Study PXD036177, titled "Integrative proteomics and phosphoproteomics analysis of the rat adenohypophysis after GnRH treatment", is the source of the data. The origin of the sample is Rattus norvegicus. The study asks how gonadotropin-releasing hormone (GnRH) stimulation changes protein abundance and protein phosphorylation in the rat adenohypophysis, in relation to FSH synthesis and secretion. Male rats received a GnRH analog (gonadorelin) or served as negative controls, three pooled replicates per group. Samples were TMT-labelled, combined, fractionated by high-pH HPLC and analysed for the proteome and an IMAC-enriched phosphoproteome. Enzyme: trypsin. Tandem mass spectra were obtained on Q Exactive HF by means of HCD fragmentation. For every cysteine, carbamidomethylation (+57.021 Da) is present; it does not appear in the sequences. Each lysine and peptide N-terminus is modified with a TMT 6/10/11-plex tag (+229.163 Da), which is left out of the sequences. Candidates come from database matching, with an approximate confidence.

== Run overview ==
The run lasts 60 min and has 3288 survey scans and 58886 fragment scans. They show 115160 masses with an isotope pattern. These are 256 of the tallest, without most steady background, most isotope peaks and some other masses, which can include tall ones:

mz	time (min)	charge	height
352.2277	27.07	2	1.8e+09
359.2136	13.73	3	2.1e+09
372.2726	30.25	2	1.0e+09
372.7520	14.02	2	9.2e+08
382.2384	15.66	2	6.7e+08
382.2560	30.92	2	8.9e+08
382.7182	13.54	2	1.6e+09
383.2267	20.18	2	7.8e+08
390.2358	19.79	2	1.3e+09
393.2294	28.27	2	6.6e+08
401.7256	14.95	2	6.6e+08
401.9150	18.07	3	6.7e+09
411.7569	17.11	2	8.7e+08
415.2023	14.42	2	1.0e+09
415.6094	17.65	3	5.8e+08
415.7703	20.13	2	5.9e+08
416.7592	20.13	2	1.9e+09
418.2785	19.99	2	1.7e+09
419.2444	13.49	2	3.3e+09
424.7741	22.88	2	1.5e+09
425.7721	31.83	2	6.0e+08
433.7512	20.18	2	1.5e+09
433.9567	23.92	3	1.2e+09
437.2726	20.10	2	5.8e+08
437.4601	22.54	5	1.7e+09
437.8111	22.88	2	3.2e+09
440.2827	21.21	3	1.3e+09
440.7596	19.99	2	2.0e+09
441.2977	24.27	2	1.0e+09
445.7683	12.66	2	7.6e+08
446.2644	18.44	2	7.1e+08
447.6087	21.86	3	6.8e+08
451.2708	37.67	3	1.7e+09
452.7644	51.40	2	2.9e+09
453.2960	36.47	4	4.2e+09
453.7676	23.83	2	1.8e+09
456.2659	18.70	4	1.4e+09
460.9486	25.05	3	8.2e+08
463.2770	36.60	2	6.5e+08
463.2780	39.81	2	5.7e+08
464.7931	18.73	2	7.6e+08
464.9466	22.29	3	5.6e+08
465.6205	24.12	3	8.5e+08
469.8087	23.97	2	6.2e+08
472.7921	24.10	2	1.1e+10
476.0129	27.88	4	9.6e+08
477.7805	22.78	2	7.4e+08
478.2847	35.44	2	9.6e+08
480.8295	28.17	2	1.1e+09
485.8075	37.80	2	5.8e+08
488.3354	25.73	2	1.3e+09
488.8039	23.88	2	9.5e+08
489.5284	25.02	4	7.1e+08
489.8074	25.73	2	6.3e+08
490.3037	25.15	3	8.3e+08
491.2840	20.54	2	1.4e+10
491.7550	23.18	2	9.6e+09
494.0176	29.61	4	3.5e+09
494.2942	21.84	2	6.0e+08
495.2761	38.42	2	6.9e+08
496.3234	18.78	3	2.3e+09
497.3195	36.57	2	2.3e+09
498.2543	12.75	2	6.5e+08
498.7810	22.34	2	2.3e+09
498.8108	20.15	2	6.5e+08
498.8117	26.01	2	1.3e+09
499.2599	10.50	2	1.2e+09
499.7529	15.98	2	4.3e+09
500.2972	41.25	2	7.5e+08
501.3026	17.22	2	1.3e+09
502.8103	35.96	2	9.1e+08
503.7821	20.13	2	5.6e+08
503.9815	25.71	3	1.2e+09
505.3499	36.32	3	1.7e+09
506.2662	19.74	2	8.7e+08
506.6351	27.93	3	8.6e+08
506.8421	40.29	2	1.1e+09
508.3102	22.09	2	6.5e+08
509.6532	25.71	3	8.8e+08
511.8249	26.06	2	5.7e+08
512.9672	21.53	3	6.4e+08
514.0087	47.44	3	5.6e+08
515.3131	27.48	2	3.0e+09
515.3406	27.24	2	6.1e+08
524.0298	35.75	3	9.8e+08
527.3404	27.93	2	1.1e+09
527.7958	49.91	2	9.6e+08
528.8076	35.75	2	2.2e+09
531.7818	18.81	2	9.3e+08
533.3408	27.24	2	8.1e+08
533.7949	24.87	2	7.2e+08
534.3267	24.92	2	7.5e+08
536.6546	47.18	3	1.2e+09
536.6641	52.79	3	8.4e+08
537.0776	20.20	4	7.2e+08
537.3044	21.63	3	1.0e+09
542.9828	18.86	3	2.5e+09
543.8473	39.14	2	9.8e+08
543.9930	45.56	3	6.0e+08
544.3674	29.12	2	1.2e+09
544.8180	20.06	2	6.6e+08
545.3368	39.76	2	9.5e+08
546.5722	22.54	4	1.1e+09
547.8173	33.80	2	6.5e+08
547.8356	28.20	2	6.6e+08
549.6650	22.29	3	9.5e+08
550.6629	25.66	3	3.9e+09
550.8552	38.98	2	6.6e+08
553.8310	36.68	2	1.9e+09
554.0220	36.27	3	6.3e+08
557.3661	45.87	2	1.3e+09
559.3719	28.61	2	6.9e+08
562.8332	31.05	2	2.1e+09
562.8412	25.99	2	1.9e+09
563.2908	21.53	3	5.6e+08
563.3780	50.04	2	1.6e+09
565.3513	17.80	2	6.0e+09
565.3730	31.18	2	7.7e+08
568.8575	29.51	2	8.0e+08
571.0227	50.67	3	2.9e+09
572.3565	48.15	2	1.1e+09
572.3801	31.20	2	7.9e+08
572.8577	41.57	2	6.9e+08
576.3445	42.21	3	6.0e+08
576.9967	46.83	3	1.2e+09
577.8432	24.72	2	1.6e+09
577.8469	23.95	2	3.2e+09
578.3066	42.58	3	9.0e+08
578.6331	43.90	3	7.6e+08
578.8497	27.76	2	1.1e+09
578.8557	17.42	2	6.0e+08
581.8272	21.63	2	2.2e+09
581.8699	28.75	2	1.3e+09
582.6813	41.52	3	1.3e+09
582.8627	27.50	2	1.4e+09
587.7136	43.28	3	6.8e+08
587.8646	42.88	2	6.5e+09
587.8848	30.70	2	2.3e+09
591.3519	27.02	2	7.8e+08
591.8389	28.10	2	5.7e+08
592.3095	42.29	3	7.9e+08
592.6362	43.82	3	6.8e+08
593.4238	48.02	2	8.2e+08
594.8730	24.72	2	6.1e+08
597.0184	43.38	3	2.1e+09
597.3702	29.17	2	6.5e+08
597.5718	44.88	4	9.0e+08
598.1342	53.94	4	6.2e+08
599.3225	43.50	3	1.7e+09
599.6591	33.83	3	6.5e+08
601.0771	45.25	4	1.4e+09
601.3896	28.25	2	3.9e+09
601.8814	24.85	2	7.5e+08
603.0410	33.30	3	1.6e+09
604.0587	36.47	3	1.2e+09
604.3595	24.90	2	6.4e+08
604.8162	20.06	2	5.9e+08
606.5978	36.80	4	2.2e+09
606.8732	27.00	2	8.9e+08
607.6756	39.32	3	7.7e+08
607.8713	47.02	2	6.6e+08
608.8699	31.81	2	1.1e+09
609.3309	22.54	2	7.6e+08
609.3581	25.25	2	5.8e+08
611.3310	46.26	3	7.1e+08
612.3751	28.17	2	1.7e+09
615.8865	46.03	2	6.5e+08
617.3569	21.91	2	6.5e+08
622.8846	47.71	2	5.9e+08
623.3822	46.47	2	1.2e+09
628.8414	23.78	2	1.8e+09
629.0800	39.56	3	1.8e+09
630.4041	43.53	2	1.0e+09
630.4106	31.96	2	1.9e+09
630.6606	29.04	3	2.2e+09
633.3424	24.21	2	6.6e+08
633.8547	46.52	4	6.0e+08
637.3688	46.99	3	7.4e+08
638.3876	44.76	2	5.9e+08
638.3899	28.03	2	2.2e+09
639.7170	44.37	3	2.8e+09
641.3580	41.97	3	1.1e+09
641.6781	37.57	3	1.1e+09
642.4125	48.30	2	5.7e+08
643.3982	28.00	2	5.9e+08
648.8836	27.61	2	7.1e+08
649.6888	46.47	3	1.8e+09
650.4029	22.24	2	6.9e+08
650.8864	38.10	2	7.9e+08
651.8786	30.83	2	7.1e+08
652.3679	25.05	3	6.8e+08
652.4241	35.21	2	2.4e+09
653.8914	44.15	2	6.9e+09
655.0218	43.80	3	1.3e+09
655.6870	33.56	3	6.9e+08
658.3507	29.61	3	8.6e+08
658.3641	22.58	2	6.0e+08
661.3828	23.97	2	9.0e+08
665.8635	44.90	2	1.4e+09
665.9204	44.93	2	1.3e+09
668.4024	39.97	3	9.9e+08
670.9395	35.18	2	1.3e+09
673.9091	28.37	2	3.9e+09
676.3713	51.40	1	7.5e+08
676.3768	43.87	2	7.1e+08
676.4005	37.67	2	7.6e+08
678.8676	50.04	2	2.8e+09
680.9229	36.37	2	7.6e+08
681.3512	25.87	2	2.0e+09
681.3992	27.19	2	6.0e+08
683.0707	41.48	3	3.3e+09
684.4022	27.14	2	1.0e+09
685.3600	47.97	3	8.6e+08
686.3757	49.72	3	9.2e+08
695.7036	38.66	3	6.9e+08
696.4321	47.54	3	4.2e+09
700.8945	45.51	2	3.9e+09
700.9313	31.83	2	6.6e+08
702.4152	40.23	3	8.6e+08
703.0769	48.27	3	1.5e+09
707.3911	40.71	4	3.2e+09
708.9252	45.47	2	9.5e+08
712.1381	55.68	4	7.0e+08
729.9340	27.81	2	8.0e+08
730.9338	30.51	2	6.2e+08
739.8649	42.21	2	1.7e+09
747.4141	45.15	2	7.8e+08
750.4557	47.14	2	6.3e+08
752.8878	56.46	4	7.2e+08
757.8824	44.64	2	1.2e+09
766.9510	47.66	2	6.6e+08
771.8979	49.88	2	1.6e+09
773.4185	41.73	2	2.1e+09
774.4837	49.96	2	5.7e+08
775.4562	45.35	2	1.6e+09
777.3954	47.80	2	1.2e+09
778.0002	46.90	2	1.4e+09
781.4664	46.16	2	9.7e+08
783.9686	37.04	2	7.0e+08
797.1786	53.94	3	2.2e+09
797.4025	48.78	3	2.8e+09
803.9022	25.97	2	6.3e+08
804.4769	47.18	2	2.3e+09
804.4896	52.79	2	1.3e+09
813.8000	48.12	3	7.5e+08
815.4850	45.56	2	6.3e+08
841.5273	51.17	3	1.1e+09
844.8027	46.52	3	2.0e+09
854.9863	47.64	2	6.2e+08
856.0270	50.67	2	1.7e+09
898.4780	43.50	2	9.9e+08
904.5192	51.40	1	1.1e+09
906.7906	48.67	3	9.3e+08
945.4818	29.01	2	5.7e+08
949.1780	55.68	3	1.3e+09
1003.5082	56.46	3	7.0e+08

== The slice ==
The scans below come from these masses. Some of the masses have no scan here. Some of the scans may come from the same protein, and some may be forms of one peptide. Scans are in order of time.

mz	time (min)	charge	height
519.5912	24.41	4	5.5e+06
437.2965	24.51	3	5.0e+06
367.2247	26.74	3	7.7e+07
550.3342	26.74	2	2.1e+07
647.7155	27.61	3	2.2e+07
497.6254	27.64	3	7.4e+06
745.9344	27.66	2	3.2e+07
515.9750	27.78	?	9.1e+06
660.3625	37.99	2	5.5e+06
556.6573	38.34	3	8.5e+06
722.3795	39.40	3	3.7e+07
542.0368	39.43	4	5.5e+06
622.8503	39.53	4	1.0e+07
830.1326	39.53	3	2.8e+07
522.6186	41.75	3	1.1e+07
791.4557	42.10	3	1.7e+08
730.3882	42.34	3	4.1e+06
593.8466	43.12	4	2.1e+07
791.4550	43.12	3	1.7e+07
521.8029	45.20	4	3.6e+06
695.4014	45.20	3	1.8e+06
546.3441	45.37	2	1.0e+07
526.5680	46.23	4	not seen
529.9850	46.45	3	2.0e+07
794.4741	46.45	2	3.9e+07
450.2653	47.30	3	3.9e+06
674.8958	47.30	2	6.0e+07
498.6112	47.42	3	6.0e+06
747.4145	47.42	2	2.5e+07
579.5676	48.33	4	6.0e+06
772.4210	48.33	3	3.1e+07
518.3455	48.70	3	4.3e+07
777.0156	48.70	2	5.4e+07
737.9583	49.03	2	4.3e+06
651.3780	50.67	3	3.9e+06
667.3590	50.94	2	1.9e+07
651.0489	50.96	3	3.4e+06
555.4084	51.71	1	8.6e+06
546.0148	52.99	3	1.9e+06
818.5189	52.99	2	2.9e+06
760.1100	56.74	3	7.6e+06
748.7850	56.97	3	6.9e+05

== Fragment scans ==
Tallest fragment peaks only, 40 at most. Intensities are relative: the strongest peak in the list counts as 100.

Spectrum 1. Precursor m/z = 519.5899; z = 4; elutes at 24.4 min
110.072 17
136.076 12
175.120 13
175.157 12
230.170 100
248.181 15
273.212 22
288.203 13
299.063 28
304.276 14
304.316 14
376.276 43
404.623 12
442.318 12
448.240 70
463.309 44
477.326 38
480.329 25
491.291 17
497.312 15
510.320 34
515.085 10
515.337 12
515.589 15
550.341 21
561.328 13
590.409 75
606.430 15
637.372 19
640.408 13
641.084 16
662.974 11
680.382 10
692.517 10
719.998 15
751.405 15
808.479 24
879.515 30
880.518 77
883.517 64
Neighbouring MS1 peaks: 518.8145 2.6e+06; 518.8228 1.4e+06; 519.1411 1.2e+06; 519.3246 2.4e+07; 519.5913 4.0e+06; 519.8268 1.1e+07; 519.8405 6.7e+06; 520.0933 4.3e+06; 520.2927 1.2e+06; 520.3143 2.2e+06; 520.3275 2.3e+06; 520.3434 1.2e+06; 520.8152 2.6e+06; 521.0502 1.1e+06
Putative peptide: KKPGLLNSSSK
How sure: 85%
Annotated peaks: 230.17 -> intact tag | 376.28 -> y1 | 404.62 -> b5+++ | 442.32 -> b6+++ | 463.31 -> y2 | 480.33 -> b7+++ | 515.09 -> p-H2O++++ | 515.34 -> p-NH3++++ | 515.59 -> p-NH3++++ iso1 | 550.34 -> y3 | 606.43 -> b5++ | 637.37 -> y4 | 662.97 -> b6++ | 720.00 -> b7++ | 751.41 -> y5

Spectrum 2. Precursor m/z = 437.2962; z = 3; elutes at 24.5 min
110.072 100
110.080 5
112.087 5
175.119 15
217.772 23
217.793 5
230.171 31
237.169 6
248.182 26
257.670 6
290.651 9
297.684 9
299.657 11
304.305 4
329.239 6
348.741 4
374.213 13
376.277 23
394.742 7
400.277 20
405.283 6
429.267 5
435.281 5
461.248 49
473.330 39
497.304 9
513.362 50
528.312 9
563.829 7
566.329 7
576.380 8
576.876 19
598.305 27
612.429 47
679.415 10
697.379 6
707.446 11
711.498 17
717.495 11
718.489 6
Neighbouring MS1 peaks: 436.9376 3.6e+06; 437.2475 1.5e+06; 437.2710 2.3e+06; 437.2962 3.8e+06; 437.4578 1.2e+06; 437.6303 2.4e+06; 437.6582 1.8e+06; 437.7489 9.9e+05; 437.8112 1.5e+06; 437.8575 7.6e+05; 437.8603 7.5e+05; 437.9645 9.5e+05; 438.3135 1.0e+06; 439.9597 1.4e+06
Putative peptide: QRPLLPK
How sure: 85%
Annotated peaks: 112.09 -> imm(R-NH3) | 230.17 -> intact tag | 237.17 -> y2++ | 257.67 -> b2++ | 297.68 -> b3-NH3++ | 376.28 -> y1 | 473.33 -> y2 | 497.30 -> b2-NH3 | 707.45 -> b4-NH3

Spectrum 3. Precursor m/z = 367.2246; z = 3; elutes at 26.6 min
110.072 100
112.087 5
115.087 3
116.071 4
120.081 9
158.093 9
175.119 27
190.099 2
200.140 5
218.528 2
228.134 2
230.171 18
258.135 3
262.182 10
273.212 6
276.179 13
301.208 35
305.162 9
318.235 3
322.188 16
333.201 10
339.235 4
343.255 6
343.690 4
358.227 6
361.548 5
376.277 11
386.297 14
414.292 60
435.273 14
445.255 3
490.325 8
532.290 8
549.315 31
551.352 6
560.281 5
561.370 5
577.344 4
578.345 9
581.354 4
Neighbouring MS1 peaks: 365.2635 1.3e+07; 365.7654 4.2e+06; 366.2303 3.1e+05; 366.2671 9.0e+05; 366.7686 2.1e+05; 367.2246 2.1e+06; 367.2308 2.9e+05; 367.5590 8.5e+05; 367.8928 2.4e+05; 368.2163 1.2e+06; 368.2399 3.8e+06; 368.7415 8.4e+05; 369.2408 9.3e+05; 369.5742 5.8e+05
Putative peptide: AIHNIFR
How sure: 99%
Annotated peaks: 110.07 -> imm(H) | 112.09 -> imm(R-NH3) | 120.08 -> imm(F) | 158.09 -> y1-NH3 | 175.12 -> y1 | 200.14 -> int. NI-CO | 228.13 -> int. NI | 230.17 -> intact tag | 273.21 -> a1 | 276.18 -> b3++ | 301.21 -> b1 | 305.16 -> y2-NH3 | 322.19 -> y2 | 333.20 -> b4++ | 343.69 -> y5++ | 361.55 -> p-NH3+++ | 386.30 -> a2 | 414.29 -> b2 | 435.27 -> y3 | 532.29 -> y4-NH3 | 549.32 -> y4 | 551.35 -> b3

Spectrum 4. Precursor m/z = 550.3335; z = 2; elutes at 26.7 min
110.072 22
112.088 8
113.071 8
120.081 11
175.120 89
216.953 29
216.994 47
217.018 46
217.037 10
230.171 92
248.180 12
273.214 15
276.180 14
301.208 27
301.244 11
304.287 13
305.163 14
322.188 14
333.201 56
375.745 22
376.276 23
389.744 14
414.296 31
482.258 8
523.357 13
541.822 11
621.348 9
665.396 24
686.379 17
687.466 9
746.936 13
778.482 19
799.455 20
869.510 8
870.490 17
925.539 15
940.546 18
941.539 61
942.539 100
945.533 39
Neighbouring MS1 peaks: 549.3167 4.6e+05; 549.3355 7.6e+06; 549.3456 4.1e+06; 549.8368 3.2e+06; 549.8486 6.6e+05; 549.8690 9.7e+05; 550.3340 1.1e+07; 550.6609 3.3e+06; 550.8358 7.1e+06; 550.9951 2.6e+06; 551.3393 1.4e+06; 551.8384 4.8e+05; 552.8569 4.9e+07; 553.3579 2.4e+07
Same neutral mass as scan 3, at another charge and at about the same time. Recurring here: that scan's b1, b2, b4++, y1 and y2.
Putative peptide: AIHNIFR
How sure: 98%
Annotated peaks: 110.07 -> imm(H) | 112.09 -> imm(R-NH3) | 120.08 -> imm(F) | 175.12 -> y1 | 230.17 -> intact tag | 273.21 -> a1 | 301.21 -> b1 | 305.16 -> y2-NH3 | 322.19 -> y2 | 333.20 -> b4++ | 389.74 -> b5++ | 414.30 -> b2 | 523.36 -> a3 | 541.82 -> p-NH3++ | 665.40 -> b4 | 686.38 -> y5 | 778.48 -> b5 | 799.46 -> y6 | 925.54 -> b6

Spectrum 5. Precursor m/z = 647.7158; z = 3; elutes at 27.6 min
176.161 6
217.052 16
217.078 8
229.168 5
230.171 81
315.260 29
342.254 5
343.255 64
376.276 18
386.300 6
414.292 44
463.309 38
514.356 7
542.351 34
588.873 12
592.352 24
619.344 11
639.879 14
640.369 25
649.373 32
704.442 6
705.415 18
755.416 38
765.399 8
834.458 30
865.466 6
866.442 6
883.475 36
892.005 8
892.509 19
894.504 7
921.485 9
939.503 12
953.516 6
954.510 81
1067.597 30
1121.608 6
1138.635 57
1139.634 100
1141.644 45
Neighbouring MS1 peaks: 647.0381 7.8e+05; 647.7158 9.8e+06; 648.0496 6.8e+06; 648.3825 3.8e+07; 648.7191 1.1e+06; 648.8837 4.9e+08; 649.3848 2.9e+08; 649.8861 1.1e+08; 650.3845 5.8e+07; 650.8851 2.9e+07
Putative peptide: SYVADKDVASAK
How sure: 90%
Annotated peaks: 230.17 -> intact tag | 376.28 -> y1 | 588.87 -> y7++ | 619.34 -> b7++ | 765.40 -> b5

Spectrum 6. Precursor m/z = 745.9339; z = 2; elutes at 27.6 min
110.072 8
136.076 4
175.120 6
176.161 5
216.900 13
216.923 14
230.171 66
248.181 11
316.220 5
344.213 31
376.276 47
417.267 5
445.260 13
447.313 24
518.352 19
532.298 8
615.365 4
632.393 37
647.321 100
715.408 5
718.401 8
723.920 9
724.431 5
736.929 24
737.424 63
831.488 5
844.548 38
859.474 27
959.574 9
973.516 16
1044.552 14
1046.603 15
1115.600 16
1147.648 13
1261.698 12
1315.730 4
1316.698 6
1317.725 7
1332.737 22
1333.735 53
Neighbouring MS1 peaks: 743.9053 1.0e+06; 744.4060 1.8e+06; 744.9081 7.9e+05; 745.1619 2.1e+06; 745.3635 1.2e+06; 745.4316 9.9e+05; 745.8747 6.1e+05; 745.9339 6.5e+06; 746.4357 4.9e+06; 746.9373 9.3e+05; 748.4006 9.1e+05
Putative peptide: NTSDVINAAK
How sure: 99%
Annotated peaks: 230.17 -> intact tag | 316.22 -> a1 | 344.21 -> b1 | 376.28 -> y1 | 417.27 -> a2 | 445.26 -> b2 | 447.31 -> y2 | 518.35 -> y3 | 532.30 -> b3 | 615.37 -> y4-NH3 | 632.39 -> y4 | 647.32 -> b4 | 736.93 -> p-H2O++ | 737.42 -> p-NH3++ | 844.55 -> y6 | 859.47 -> b6 | 959.57 -> y7 | 973.52 -> b7 | 1044.55 -> b8 | 1046.60 -> y8 | 1115.60 -> b9 | 1147.65 -> y9

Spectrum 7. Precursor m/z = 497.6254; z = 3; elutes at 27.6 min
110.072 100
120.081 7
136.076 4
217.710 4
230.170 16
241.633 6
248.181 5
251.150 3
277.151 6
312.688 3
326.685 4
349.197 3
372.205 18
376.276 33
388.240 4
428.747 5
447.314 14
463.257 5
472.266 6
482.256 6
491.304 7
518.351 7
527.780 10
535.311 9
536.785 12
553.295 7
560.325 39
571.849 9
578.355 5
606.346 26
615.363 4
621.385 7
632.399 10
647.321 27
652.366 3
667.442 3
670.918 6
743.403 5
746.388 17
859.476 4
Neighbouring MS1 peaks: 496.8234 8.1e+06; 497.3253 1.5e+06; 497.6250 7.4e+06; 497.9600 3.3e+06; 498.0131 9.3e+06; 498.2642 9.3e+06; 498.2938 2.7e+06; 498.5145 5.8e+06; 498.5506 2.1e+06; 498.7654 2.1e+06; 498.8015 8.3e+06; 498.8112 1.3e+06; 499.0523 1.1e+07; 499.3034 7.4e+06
Same neutral mass as scan 6, at another charge and at about the same time. Shared peaks include that scan's b4, b6, y1, y2, y3 and y4.
Putative peptide: NTSDVINAAK
How sure: 99%
Annotated peaks: 230.17 -> intact tag | 376.28 -> y1 | 447.31 -> y2 | 518.35 -> y3 | 615.36 -> y4-NH3 | 632.40 -> y4 | 647.32 -> b4 | 746.39 -> b5 | 859.48 -> b6

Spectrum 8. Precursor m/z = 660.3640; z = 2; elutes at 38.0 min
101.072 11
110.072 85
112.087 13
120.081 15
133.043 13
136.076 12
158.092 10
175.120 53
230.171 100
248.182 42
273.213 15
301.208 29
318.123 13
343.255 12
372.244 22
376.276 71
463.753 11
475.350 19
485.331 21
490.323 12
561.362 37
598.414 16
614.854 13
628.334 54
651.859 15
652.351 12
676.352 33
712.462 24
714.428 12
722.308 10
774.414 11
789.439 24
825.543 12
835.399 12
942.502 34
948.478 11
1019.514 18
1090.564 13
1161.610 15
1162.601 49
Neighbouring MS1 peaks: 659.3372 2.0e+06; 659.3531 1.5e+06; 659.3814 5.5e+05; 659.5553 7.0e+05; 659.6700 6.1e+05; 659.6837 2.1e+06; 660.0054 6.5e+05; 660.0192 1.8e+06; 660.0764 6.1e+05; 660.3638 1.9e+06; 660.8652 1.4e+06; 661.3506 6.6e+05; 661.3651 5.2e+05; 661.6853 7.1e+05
Putative peptide: AALINLCCR
How sure: 99%
Annotated peaks: 112.09 -> imm(R-NH3) | 133.04 -> imm(C(cam)) | 158.09 -> y1-NH3 | 175.12 -> y1 | 230.17 -> intact tag | 273.21 -> a1 | 301.21 -> b1 | 318.12 -> y2-NH3 | 372.24 -> b2 | 485.33 -> b3 | 598.41 -> b4 | 712.46 -> b5 | 722.31 -> y5 | 825.54 -> b6 | 835.40 -> y6 | 948.48 -> y7 | 1019.51 -> y8

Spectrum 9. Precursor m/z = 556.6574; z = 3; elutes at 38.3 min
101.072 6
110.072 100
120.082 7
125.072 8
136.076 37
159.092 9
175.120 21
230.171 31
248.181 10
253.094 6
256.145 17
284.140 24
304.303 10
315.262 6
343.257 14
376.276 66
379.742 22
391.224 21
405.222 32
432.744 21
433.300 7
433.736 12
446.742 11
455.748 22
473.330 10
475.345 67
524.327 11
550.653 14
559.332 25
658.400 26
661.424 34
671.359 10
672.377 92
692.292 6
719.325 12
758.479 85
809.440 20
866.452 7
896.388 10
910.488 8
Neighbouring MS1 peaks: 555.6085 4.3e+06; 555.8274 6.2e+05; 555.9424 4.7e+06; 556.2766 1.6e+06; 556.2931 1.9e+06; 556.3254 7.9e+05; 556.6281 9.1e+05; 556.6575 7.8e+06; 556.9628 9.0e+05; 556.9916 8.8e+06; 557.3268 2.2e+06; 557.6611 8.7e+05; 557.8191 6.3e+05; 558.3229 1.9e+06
Putative peptide: IVDDHTPWVK
How sure: 99%
Annotated peaks: 110.07 -> imm(H) | 159.09 -> imm(W) | 230.17 -> intact tag | 253.09 -> int. DH | 256.15 -> int. PW-CO | 284.14 -> int. PW | 315.26 -> a1 | 343.26 -> b1 | 376.28 -> y1 | 379.74 -> y4++ | 405.22 -> b5++ | 446.74 -> b6-H2O++ | 455.75 -> b6++ | 475.35 -> y2 | 550.65 -> p-H2O+++ | 661.42 -> y3 | 672.38 -> b4 | 758.48 -> y4 | 809.44 -> b5 | 910.49 -> b6

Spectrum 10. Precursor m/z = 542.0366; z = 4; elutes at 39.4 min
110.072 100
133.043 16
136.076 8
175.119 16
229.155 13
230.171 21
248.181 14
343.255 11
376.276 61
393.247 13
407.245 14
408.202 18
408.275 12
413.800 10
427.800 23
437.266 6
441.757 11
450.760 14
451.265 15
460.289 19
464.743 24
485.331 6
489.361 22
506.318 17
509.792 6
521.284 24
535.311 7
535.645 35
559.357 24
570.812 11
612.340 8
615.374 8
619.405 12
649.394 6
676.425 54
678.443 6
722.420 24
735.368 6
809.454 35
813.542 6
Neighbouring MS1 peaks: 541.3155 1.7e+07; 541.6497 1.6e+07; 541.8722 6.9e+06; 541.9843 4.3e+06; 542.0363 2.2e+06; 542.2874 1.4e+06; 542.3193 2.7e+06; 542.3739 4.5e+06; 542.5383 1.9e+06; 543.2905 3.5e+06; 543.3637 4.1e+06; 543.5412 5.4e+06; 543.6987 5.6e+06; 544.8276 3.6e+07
Putative peptide: MTESHLLVTCDCLK
How sure: 99%
Annotated peaks: 110.07 -> imm(H) | 133.04 -> imm(C(cam)) | 230.17 -> intact tag | 376.28 -> y1 | 408.20 -> b5++ | 451.27 -> int. SHLL | 464.74 -> b6++ | 489.36 -> y2 | 521.28 -> b7++ | 570.81 -> b8++ | 612.34 -> b9-H2O++ | 649.39 -> y3
Looks chimeric with: LYLGHSYVTAIR (3+, m/z 541.32): 175.12 -> y1 | 460.29 -> y4 | 506.32 -> b2 | 559.36 -> y5 | 619.41 -> b3 | 676.43 -> b4 | 722.42 -> y6 | 809.45 -> y7

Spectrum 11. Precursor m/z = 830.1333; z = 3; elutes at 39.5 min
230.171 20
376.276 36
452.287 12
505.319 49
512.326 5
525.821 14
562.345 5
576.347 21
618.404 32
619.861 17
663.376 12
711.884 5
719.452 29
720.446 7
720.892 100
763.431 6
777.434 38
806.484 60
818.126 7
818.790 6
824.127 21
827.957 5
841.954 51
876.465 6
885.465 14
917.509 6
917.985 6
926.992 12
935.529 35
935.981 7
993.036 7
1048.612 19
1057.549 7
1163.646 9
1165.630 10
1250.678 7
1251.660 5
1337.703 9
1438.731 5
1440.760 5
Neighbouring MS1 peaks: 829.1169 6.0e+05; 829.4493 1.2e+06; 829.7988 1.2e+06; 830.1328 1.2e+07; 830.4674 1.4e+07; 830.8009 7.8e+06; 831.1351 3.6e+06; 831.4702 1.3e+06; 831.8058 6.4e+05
Putative peptide: KTSQFTSSDLESTLEK
How sure: 99%
Annotated peaks: 230.17 -> intact tag | 376.28 -> y1 | 452.29 -> b4++ | 505.32 -> y2 | 525.82 -> b5++ | 576.35 -> b6++ | 618.40 -> y3 | 619.86 -> b7++ | 663.38 -> b8++ | 711.88 -> b9-H2O++ | 719.45 -> y4 | 720.89 -> b9++ | 777.43 -> b10++ | 806.48 -> y5 | 824.13 -> p-H2O+++ | 841.95 -> b11++ | 876.47 -> b12-H2O++ | 885.47 -> b12++ | 917.51 -> y6-H2O | 926.99 -> b13-H2O++ | 935.53 -> y6 | 1048.61 -> y7 | 1163.65 -> y8 | 1250.68 -> y9 | 1337.70 -> y10 | 1440.76 -> b9

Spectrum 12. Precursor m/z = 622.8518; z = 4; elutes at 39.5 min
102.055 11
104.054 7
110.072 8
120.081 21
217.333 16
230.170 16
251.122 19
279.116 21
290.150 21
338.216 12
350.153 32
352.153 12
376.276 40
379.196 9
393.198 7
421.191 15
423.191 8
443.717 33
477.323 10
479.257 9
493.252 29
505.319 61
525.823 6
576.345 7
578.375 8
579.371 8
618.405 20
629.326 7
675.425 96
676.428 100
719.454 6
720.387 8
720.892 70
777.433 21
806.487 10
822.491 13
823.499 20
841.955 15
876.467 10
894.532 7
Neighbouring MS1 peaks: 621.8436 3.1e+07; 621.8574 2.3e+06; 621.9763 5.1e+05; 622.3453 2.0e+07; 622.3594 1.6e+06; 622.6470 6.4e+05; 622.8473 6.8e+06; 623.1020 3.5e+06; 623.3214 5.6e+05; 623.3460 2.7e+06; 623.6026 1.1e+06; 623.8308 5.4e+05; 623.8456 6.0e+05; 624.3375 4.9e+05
The same neutral mass as scan 11, at another charge and at about the same time. Shared peaks include scan 11's b9++, b10++, b11++, y1, y2, y3, y4 and y5.
Putative peptide: KTSQFTSSDLESTLEK
How sure: 99%
Annotated peaks: 102.06 -> imm(E) | 120.08 -> imm(F) | 230.17 -> intact tag | 376.28 -> y1 | 423.19 -> int. FTSS | 505.32 -> y2 | 525.82 -> b5++ | 576.35 -> b6++ | 618.41 -> y3 | 719.45 -> y4 | 720.89 -> b9++ | 777.43 -> b10++ | 806.49 -> y5 | 841.96 -> b11++ | 876.47 -> b12-H2O++

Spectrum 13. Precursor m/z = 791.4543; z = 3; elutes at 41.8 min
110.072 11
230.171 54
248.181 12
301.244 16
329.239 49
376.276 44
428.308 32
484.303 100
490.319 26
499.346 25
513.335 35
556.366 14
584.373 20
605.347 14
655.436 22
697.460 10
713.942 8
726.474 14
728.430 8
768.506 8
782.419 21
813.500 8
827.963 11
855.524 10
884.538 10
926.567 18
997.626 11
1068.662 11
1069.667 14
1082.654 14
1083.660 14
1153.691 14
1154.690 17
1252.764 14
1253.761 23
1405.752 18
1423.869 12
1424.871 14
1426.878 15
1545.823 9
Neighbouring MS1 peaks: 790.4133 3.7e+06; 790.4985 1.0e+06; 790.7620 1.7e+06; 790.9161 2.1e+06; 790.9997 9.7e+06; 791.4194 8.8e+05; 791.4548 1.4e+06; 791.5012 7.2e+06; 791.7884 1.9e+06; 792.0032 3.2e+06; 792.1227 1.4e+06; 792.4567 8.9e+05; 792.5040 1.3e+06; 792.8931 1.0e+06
Putative peptide: PAKPDPNLYEALDGGK
How sure: 85%
Annotated peaks: 230.17 -> intact tag | 376.28 -> y1 | 484.30 -> b5++ | 490.32 -> y3 | 605.35 -> y4 | 827.96 -> b11++ | 1405.75 -> y11

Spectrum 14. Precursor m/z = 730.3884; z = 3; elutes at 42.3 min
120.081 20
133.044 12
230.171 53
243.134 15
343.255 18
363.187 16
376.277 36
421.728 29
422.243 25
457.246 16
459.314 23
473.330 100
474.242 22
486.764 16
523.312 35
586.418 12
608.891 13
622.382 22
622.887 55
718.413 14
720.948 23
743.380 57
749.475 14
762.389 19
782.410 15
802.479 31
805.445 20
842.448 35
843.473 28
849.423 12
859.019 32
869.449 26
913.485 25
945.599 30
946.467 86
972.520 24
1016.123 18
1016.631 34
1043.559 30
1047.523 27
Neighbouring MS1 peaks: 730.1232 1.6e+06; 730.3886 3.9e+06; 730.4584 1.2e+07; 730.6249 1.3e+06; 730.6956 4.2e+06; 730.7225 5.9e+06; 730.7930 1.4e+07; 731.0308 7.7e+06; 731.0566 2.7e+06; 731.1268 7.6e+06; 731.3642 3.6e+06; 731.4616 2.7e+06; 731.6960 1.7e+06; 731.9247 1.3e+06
Putative peptide: VN(deam)QSALEAVTPSPSFQQR
How sure: 70%
Lower-ranked matches: VNQ(deam)SALEAVTPSPSFQQR [15%]
Annotated peaks, taking the likeliest candidate: 120.08 -> imm(F) | 230.17 -> intact tag | 762.39 -> y6 | 843.47 -> b6 | 849.42 -> y7 | 946.47 -> y8 | 972.52 -> b7 | 1043.56 -> b8 | 1047.52 -> y9

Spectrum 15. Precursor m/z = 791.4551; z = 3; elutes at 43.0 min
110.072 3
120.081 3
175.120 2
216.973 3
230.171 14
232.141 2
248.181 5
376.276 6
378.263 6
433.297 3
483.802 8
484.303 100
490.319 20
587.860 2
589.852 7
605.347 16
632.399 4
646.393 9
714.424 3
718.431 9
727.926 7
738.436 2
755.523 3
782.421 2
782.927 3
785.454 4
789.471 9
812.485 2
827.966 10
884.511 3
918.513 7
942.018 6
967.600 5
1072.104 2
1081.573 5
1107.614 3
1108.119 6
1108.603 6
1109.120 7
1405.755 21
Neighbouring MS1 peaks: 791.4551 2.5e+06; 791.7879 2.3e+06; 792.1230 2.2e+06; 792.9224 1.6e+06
Same precursor as scan 13. The peaks in common include that scan's b5++, b11++, y1, y3, y4 and y11.
Putative peptide: PAKPDPNLYEALDGGK
How sure: 99%
Annotated peaks: 230.17 -> intact tag | 376.28 -> y1 | 378.26 -> b3++ | 433.30 -> y2 | 484.30 -> b5++ | 490.32 -> y3 | 589.85 -> b7++ | 605.35 -> y4 | 646.39 -> b8++ | 718.43 -> y5 | 727.93 -> b9++ | 755.52 -> b3 | 785.45 -> p-H2O+++ | 789.47 -> y6 | 827.97 -> b11++ | 884.51 -> b12++ | 918.51 -> y7 | 942.02 -> b13++ | 967.60 -> b5 | 1081.57 -> y8 | 1405.76 -> y11

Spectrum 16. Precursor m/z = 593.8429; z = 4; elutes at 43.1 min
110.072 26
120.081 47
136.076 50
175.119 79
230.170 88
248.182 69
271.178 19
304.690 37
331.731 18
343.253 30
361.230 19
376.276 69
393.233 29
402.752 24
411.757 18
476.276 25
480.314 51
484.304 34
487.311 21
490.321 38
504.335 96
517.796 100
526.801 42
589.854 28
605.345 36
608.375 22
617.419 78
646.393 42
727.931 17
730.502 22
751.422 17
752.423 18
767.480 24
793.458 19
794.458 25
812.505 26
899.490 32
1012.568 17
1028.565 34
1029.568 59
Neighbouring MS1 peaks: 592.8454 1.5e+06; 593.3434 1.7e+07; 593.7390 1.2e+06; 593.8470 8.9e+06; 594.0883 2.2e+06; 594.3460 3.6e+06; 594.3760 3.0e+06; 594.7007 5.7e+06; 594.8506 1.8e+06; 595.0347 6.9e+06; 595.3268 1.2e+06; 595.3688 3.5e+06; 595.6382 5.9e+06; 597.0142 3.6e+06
Same neutral mass as scan 15, in a different charge state and at about the same time. Recurring here: scan 15's b5++, b7++, b8++, b9++, y1, y3 and y4.
Putative peptide: PAKPDPNLYEALDGGK
How sure: 90%
Annotated peaks: 136.08 -> imm(Y) | 230.17 -> intact tag | 376.28 -> y1 | 484.30 -> b5++ | 490.32 -> y3 | 589.85 -> b7++ | 605.35 -> y4 | 646.39 -> b8++ | 727.93 -> b9++

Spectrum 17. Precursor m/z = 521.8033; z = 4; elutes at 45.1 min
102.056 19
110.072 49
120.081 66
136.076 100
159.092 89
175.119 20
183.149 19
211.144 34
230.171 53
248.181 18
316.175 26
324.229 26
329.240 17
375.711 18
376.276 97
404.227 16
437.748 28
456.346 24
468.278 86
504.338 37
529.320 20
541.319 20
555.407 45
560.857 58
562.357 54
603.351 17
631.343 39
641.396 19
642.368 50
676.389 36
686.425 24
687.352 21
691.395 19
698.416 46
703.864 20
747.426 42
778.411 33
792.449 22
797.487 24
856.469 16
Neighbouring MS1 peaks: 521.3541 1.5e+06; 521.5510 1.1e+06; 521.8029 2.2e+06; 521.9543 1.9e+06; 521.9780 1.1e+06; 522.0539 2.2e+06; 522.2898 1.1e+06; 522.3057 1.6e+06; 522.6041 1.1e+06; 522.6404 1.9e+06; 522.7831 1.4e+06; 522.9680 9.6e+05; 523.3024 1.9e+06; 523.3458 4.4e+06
Putative peptide: THYFWPLLVGHQK
How sure: 99%
Annotated peaks: 110.07 -> imm(H) | 120.08 -> imm(F) | 136.08 -> imm(Y) | 159.09 -> imm(W) | 183.15 -> int. PL-CO | 211.14 -> int. PL | 230.17 -> intact tag | 316.18 -> b3++ | 324.23 -> int. PLL | 376.28 -> y1 | 468.28 -> b2 | 504.34 -> y2 | 560.86 -> y8++ | 603.35 -> a3 | 631.34 -> b3 | 641.40 -> y3 | 698.42 -> y4 | 778.41 -> b4 | 797.49 -> y5

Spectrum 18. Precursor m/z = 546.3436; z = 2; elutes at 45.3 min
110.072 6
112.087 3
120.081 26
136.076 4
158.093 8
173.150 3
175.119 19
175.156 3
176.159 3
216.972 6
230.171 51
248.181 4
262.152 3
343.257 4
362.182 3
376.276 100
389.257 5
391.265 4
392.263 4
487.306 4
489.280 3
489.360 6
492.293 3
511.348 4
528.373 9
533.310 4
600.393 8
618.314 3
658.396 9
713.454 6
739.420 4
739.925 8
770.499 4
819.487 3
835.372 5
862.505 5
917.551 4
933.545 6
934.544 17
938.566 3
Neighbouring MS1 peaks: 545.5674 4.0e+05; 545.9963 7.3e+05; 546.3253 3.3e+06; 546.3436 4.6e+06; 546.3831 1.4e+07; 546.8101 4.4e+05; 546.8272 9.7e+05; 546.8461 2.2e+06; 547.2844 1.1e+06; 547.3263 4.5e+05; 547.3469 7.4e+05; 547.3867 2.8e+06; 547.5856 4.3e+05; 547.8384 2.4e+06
Putative peptide: GSLILGFR
How sure: 65%
Annotated peaks: 112.09 -> imm(R-NH3) | 120.08 -> imm(F) | 158.09 -> y1-NH3 | 175.12 -> y1 | 230.17 -> intact tag | 362.18 -> y3-NH3 | 487.31 -> b3 | 492.29 -> y4 | 600.39 -> b4 | 770.50 -> b6

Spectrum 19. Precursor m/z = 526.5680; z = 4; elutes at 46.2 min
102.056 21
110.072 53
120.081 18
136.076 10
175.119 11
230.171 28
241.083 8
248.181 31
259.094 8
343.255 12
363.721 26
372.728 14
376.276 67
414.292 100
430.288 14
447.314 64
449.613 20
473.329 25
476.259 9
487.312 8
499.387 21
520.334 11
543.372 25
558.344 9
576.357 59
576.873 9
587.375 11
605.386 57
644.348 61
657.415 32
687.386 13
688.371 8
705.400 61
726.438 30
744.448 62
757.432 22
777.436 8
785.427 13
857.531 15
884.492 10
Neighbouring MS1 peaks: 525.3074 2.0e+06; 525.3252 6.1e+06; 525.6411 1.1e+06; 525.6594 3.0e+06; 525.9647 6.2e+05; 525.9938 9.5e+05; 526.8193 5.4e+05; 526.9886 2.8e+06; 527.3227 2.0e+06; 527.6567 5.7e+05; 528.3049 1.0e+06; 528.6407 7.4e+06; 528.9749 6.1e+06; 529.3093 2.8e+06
Putative peptide: unassigned

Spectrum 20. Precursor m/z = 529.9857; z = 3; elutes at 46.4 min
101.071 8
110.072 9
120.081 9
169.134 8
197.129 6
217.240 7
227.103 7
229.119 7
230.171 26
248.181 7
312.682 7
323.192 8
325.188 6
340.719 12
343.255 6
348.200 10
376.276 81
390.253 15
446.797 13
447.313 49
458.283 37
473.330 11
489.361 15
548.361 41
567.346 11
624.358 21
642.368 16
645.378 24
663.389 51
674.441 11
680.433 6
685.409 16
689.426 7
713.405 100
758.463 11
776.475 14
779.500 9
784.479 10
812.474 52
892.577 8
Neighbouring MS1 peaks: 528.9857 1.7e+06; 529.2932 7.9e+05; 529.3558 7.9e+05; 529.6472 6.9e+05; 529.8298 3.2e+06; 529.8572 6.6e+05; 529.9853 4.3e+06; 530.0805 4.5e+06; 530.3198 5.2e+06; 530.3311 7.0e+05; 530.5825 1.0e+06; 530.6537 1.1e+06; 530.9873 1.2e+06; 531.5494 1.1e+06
Putative peptide: LDPSAVLDTAK
How sure: 99%
Annotated peaks: 229.12 -> int. LD | 230.17 -> intact tag | 323.19 -> y4-H2O++ | 343.26 -> b1 | 376.28 -> y1 | 447.31 -> y2 | 458.28 -> b2 | 548.36 -> y3 | 624.36 -> b4-H2O | 642.37 -> b4 | 645.38 -> y4-H2O | 663.39 -> y4 | 685.41 -> a5 | 713.41 -> b5 | 758.46 -> y5-H2O | 776.48 -> y5 | 784.48 -> a6 | 812.47 -> b6
Looks chimeric with: ISHLVLPVQPENALK (4+, m/z 529.83): 489.36 -> y2 | 567.35 -> b3 | 674.44 -> y4 | 680.43 -> b4 | 779.50 -> b5

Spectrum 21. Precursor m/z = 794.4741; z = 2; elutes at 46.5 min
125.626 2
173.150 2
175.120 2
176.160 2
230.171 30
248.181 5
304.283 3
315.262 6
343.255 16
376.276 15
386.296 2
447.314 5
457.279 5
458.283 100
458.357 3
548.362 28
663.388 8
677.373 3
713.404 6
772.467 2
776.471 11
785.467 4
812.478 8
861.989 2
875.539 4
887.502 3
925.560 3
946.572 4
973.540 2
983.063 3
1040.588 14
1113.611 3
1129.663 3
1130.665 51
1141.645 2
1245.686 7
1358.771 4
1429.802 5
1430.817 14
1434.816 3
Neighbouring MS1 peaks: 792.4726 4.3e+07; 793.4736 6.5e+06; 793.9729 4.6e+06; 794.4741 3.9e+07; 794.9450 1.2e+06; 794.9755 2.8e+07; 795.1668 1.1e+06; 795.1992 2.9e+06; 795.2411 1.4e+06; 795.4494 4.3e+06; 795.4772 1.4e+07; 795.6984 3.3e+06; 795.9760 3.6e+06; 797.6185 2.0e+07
The same neutral mass as scan 20, in a different charge state and at about the same time. Shared peaks include scan 20's b2, b5, b6, y1, y2, y3, y4 and y5.
Putative peptide: LDPSAVLDTAK
How sure: 99%
Annotated peaks: 230.17 -> intact tag | 315.26 -> a1 | 343.26 -> b1 | 376.28 -> y1 | 447.31 -> y2 | 458.28 -> b2 | 548.36 -> y3 | 663.39 -> y4 | 713.40 -> b5 | 776.47 -> y5 | 785.47 -> p-H2O++ | 812.48 -> b6 | 875.54 -> y6 | 925.56 -> b7 | 946.57 -> y7 | 1040.59 -> b8 | 1130.67 -> y9 | 1141.65 -> b9 | 1245.69 -> y10

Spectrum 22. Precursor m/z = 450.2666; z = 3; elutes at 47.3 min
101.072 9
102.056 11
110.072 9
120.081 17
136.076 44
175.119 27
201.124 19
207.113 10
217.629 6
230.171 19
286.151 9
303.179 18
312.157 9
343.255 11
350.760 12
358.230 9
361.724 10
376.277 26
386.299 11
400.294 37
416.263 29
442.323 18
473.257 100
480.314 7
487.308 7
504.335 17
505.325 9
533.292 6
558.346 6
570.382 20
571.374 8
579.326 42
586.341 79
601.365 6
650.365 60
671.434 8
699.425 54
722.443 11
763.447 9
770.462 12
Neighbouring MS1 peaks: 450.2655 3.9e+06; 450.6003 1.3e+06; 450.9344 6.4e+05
Putative peptide: QDLLAYLQR
How sure: 99%
Annotated peaks: 101.07 -> imm(Q) | 136.08 -> imm(Y) | 175.12 -> y1 | 230.17 -> intact tag | 286.15 -> y2-NH3 | 303.18 -> y2 | 358.23 -> b1 | 416.26 -> y3 | 473.26 -> b2 | 558.35 -> a3 | 579.33 -> y4 | 586.34 -> b3 | 650.37 -> y5 | 671.43 -> a4 | 699.43 -> b4 | 763.45 -> y6 | 770.46 -> b5

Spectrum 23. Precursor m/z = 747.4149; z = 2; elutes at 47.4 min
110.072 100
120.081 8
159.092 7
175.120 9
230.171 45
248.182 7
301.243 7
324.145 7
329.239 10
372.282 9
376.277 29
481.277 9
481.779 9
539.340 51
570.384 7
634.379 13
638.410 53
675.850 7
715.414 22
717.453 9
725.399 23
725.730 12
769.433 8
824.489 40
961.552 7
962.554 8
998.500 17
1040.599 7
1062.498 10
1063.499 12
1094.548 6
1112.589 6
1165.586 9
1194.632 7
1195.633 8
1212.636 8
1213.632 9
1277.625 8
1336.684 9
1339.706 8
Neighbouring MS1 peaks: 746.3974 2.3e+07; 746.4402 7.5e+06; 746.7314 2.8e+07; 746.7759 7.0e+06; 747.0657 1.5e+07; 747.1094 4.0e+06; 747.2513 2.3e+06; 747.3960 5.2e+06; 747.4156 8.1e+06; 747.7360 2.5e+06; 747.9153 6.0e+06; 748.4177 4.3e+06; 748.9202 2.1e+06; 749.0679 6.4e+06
Putative peptide: VAGIFPCPTFR
How sure: 90%
Annotated peaks: 120.08 -> imm(F) | 175.12 -> y1 | 230.17 -> intact tag | 301.24 -> a1 | 329.24 -> b1 | 372.28 -> a2 | 570.38 -> b4 | 717.45 -> b5 | 1094.55 -> y9 | 1165.59 -> y10

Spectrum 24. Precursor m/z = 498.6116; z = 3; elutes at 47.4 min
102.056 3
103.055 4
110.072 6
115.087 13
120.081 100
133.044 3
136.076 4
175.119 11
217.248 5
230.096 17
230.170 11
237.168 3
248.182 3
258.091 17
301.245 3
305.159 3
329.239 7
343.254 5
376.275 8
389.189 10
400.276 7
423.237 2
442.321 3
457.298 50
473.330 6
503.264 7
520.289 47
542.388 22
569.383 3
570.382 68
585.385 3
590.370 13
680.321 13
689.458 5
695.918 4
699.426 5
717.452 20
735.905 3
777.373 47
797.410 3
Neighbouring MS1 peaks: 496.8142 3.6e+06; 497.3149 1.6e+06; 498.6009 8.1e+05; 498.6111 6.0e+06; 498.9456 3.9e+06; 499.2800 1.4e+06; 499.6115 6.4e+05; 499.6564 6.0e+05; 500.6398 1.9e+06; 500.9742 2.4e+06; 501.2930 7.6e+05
The same neutral mass as scan 23, at another charge and at about the same time. Recurring here: scan 23's b1, b4, b5 and y1.
Putative peptide: VAGIFPCPTFR
How sure: 99%
Annotated peaks: 120.08 -> imm(F) | 133.04 -> imm(C(cam)) | 175.12 -> y1 | 230.10 -> int. PC-CO | 230.17 -> intact tag | 258.09 -> int. PC | 301.25 -> a1 | 305.16 -> y2-NH3 | 329.24 -> b1 | 389.19 -> y6++ | 400.28 -> b2 | 423.24 -> y3 | 457.30 -> b3 | 503.26 -> y4-NH3 | 520.29 -> y4 | 542.39 -> a4 | 570.38 -> b4 | 680.32 -> y5 | 689.46 -> a5 | 717.45 -> b5 | 777.37 -> y6

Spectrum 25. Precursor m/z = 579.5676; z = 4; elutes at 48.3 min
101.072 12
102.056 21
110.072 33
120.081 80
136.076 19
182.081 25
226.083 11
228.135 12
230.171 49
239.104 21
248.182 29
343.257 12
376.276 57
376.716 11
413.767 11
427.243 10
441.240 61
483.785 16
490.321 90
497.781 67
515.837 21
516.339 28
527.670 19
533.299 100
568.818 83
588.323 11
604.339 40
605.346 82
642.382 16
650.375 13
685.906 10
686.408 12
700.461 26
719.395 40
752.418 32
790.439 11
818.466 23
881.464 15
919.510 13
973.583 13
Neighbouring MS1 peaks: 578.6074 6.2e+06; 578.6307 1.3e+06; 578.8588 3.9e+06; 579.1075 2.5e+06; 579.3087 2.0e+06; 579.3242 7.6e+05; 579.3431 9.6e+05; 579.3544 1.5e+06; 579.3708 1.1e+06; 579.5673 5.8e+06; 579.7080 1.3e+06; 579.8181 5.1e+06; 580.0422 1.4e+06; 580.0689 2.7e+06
Putative peptide: GHTGIGELAAALNEFDNK
How sure: 98%
Annotated peaks: 102.06 -> imm(E) | 110.07 -> imm(H) | 120.08 -> imm(F) | 228.14 -> int. LN | 230.17 -> intact tag | 376.28 -> y1 | 376.72 -> b6++ | 441.24 -> b7++ | 490.32 -> y2 | 497.78 -> b8++ | 533.30 -> b9++ | 568.82 -> b10++ | 588.32 -> y3-NH3 | 604.34 -> b11++ | 605.35 -> y3 | 752.42 -> b6 | 881.46 -> b7

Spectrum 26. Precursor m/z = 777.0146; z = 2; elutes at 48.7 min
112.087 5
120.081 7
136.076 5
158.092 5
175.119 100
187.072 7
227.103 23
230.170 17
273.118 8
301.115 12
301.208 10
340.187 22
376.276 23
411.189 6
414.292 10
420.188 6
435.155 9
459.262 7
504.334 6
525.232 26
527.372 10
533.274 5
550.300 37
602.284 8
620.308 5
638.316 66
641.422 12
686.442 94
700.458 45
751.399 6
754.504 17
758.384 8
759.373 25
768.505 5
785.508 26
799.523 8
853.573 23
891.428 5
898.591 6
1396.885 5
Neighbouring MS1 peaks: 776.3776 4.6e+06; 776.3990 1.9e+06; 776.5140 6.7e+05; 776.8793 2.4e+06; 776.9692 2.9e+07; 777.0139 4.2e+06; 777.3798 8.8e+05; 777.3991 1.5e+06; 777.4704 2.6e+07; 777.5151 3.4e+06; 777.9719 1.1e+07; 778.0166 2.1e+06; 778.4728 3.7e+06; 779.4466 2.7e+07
Putative peptide: ALLNLVPVQK
How sure: 99%
Annotated peaks: 230.17 -> intact tag | 301.21 -> b1 | 376.28 -> y1 | 414.29 -> b2 | 504.33 -> y2 | 527.37 -> b3 | 641.42 -> b4 | 700.46 -> y4 | 754.50 -> b5 | 768.51 -> p-NH3++ | 799.52 -> y5 | 853.57 -> b6

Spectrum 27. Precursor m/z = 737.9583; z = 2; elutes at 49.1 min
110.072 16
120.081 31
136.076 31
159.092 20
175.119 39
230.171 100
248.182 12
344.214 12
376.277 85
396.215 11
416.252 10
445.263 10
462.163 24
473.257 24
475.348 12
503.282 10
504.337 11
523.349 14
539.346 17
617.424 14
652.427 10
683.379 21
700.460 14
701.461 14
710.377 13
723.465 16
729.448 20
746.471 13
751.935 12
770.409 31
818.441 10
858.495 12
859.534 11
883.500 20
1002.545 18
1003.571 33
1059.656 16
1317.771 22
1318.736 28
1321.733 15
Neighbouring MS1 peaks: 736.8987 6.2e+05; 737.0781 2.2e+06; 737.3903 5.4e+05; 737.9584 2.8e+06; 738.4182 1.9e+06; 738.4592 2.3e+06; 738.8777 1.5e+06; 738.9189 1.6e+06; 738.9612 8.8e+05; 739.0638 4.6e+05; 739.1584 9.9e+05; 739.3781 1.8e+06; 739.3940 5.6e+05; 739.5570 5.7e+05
Putative peptide: WSLLELQK
How sure: 99%
Annotated peaks: 159.09 -> imm(W) | 230.17 -> intact tag | 376.28 -> y1 | 416.25 -> b1 | 503.28 -> b2 | 504.34 -> y2 | 617.42 -> y3 | 701.46 -> a4 | 729.45 -> b4 | 746.47 -> y4 | 858.50 -> b5 | 859.53 -> y5 | 1059.66 -> y7

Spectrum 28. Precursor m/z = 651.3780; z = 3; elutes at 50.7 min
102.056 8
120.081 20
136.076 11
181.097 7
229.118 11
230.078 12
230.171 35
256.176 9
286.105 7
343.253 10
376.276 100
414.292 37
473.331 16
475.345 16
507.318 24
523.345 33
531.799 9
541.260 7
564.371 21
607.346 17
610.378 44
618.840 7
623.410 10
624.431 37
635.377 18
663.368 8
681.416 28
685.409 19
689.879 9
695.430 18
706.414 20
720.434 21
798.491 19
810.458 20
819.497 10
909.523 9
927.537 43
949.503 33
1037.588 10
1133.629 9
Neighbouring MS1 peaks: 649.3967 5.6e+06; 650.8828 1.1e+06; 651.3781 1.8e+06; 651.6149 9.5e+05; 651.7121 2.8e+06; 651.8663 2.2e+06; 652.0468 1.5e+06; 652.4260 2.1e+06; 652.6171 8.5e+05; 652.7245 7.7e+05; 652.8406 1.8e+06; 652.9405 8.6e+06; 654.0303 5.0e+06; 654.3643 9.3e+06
Putative peptide: MVFINN(deam)IALAQMK
How sure: 60%
Lower-ranked matches: MVFIN(deam)NIALAQMK [40%]
Annotated peaks, taking the likeliest candidate: 120.08 -> imm(F) | 230.17 -> intact tag | 376.28 -> y1 | 507.32 -> y2 | 607.35 -> b3 | 635.38 -> y3 | 706.41 -> y4 | 720.43 -> b4 | 819.50 -> y5 | 949.50 -> b6 | 1133.63 -> b8

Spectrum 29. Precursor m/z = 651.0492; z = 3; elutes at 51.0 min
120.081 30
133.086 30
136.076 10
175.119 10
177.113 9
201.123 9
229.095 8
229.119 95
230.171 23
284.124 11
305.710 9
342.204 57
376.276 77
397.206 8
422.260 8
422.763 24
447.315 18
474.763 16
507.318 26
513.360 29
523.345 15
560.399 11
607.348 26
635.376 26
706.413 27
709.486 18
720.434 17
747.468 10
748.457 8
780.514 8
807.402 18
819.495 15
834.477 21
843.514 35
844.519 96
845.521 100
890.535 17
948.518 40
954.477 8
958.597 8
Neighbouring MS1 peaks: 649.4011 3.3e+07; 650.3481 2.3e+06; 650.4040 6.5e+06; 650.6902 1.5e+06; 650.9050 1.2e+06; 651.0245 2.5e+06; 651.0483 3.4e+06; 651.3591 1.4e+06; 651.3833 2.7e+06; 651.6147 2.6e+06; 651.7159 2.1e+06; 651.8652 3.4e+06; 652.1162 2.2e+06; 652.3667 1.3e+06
Putative peptide: MVFINNIALAQMK
How sure: 99%
Annotated peaks: 120.08 -> imm(F) | 230.17 -> intact tag | 376.28 -> y1 | 507.32 -> y2 | 607.35 -> b3 | 635.38 -> y3 | 706.41 -> y4 | 720.43 -> b4 | 819.50 -> y5 | 834.48 -> b5 | 890.54 -> y6 | 948.52 -> b6

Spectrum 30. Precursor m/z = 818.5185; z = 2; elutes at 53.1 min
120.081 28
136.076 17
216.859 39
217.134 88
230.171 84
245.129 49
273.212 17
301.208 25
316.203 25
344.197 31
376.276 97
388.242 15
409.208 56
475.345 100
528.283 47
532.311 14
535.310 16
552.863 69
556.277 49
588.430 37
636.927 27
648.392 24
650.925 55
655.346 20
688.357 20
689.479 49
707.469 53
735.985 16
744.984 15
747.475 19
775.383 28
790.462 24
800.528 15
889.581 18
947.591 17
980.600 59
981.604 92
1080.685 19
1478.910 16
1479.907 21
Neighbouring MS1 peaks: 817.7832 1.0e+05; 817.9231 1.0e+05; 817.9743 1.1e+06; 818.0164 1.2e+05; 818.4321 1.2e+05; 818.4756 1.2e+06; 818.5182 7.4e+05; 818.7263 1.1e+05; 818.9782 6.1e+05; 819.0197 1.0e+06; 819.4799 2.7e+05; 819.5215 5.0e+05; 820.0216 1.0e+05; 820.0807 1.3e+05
Putative peptide: ASFLVKPVLGF
How sure: 99%
Annotated peaks: 120.08 -> imm(F) | 230.17 -> intact tag | 273.21 -> a1 | 301.21 -> b1 | 388.24 -> b2 | 532.31 -> y5 | 535.31 -> b3 | 552.86 -> b6++ | 648.39 -> b4 | 650.93 -> b8++ | 707.47 -> b9++ | 735.99 -> b10++ | 747.48 -> b5 | 889.58 -> y6

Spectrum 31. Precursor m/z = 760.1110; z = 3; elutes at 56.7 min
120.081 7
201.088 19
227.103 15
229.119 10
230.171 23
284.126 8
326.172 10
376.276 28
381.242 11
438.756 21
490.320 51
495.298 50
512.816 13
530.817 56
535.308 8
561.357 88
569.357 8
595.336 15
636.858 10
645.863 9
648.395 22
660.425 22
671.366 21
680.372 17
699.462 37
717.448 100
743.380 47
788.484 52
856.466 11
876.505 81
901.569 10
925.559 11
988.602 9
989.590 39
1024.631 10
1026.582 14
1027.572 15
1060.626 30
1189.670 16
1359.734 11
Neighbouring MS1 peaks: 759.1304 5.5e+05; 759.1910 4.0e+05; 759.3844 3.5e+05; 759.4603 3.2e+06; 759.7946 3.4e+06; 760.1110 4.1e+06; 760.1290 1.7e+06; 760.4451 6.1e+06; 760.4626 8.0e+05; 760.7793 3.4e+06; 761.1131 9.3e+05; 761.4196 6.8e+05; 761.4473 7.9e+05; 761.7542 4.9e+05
Putative peptide: GTFLLDLAETSLAGVANK
How sure: 99%
Annotated peaks: 120.08 -> imm(F) | 201.09 -> int. AE | 229.12 -> int. LD | 230.17 -> intact tag | 376.28 -> y1 | 490.32 -> y2 | 535.31 -> b3 | 561.36 -> y3 | 636.86 -> y11-NH3++ | 648.40 -> b4 | 660.43 -> y4 | 717.45 -> y5 | 788.48 -> y6 | 876.51 -> b6 | 901.57 -> y7 | 988.60 -> y8 | 989.59 -> b7 | 1060.63 -> b8 | 1189.67 -> b9 | 1359.73 -> b11-H2O

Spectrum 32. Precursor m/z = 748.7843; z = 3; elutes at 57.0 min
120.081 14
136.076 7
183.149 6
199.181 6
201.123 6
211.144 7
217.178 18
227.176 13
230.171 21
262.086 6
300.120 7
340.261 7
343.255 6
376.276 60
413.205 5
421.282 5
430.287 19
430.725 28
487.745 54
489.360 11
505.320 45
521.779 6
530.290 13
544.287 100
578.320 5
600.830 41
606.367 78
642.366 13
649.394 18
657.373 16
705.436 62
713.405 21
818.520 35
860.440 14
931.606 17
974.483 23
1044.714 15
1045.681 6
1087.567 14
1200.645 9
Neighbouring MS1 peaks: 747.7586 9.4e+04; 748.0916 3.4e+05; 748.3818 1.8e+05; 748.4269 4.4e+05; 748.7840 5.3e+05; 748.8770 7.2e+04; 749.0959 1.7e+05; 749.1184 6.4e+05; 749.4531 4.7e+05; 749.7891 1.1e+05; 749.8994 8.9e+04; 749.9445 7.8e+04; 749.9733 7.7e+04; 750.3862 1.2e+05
Putative peptide: SIPDAM(ox)NLILLLVTEK
How sure: 99%
Annotated peaks: 183.15 -> int. IP-CO | 199.18 -> int. LI-CO | 201.12 -> int. VT | 211.14 -> int. IP | 227.18 -> int. LI | 230.17 -> intact tag | 262.09 -> int. M(ox)N | 340.26 -> int. LIL | 376.28 -> y1 | 430.29 -> b2 | 505.32 -> y2 | 606.37 -> y3 | 642.37 -> b4 | 705.44 -> y4 | 713.41 -> b5 | 818.52 -> y5 | 860.44 -> b6 | 931.61 -> y6 | 974.48 -> b7 | 1087.57 -> b8 | 1200.65 -> b9

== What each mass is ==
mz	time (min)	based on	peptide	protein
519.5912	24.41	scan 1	KKPGLLNSSSK	Zmynd8
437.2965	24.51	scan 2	QRPLLPK	Zmynd8
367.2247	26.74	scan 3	AIHNIFR	Appl1
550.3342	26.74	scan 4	AIHNIFR	Appl1
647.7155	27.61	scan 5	SYVADKDVASAK	Lrpprc
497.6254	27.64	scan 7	NTSDVINAAK	Ctnna2
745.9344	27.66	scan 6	NTSDVINAAK	Ctnna2
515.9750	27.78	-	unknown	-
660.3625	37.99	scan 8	AALINLCCR	Lrpprc
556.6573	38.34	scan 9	IVDDHTPWVK	Clptm1
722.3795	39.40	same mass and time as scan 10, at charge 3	MTESHLLVTCDCLK	Appl1
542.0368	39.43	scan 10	MTESHLLVTCDCLK	Appl1
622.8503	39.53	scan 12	KTSQFTSSDLESTLEK	Lrpprc
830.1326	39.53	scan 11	KTSQFTSSDLESTLEK	Lrpprc
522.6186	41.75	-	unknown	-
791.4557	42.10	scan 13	PAKPDPNLYEALDGGK	Slc4a1
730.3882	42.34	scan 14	VN(deam)QSALEAVTPSPSFQQR (site uncertain)	Appl1
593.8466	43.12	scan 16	PAKPDPNLYEALDGGK	Slc4a1
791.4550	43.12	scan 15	PAKPDPNLYEALDGGK	Slc4a1
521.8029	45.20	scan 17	THYFWPLLVGHQK	Lrpprc
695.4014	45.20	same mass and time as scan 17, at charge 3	THYFWPLLVGHQK	Lrpprc
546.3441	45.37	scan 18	GSLILGFR (uncertain)	Lrpprc, if the peptide is right
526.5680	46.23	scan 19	unknown	-
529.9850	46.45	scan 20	LDPSAVLDTAK	Lrpprc
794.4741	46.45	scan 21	LDPSAVLDTAK	Lrpprc
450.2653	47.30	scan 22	QDLLAYLQR	Ctnna2
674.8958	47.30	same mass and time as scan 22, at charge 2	QDLLAYLQR	Ctnna2
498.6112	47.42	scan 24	VAGIFPCPTFR	Clptm1
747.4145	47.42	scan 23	VAGIFPCPTFR	Clptm1
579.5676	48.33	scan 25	GHTGIGELAAALNEFDNK	Ctnna2
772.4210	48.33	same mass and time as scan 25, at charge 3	GHTGIGELAAALNEFDNK	Ctnna2
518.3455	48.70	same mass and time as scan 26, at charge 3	ALLNLVPVQK	Slc4a1
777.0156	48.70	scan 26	ALLNLVPVQK	Slc4a1
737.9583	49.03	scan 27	WSLLELQK	Slc4a1
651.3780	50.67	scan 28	MVFINN(deam)IALAQMK (site uncertain)	Lrpprc
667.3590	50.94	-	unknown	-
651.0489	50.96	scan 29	MVFINNIALAQMK	Lrpprc
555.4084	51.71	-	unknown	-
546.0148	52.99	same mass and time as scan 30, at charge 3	ASFLVKPVLGF	Slc4a1
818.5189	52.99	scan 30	ASFLVKPVLGF	Slc4a1
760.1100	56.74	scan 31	GTFLLDLAETSLAGVANK	Slc4a1
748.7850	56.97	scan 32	SIPDAM(ox)NLILLLVTEK	Lrpprc

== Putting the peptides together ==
- Scans 1 and 2: 2 peptides of Zinc finger, MYND-type containing 8 (Zmynd8, A0A8I5XZV4). These scans cover residues 77-87 and 838-844 of its 1267 residues.
- Scans 3, 4, 10 and 14: 3 peptides of Adaptor protein, phosphotyrosine interacting with PH domain and leucine zipper 1 (Appl1, A0ABK0M7T7). These scans cover residues 390-407 and 545-565 of its 720 residues.
- Scans 5, 8, 11, 12, 17, 20, 21, 28, 29 and 32: 7 peptides of Leucine-rich PPR motif-containing protein, mitochondrial (Lrpprc, Q5SGE0). These scans cover residues 333-348, 438-450, 654-669, 714-722, 739-749, 1175-1187 and 1325-1336 of its 1392 residues. Scan 18 may belong here too.
- Scans 6, 7, 22 and 25: 3 peptides of Catenin alpha-2 (Ctnna2, A0ABK0LFY4). These scans cover residues 282-299, 750-759 and 786-794 of its 966 residues.
- Scans 9, 23 and 24: 2 peptides of CLPTM1 regulator of GABA type A receptor forward trafficking (Clptm1, A0ABK0M049). These scans cover residues 266-275 and 468-478 of its 684 residues.
- Scans 13, 15, 16, 26, 27, 30 and 31: 5 peptides of Band 3 anion transport protein (Slc4a1, P23562). These scans cover residues 119-126, 131-148, 247-257, 344-353 and 364-379 of its 927 residues.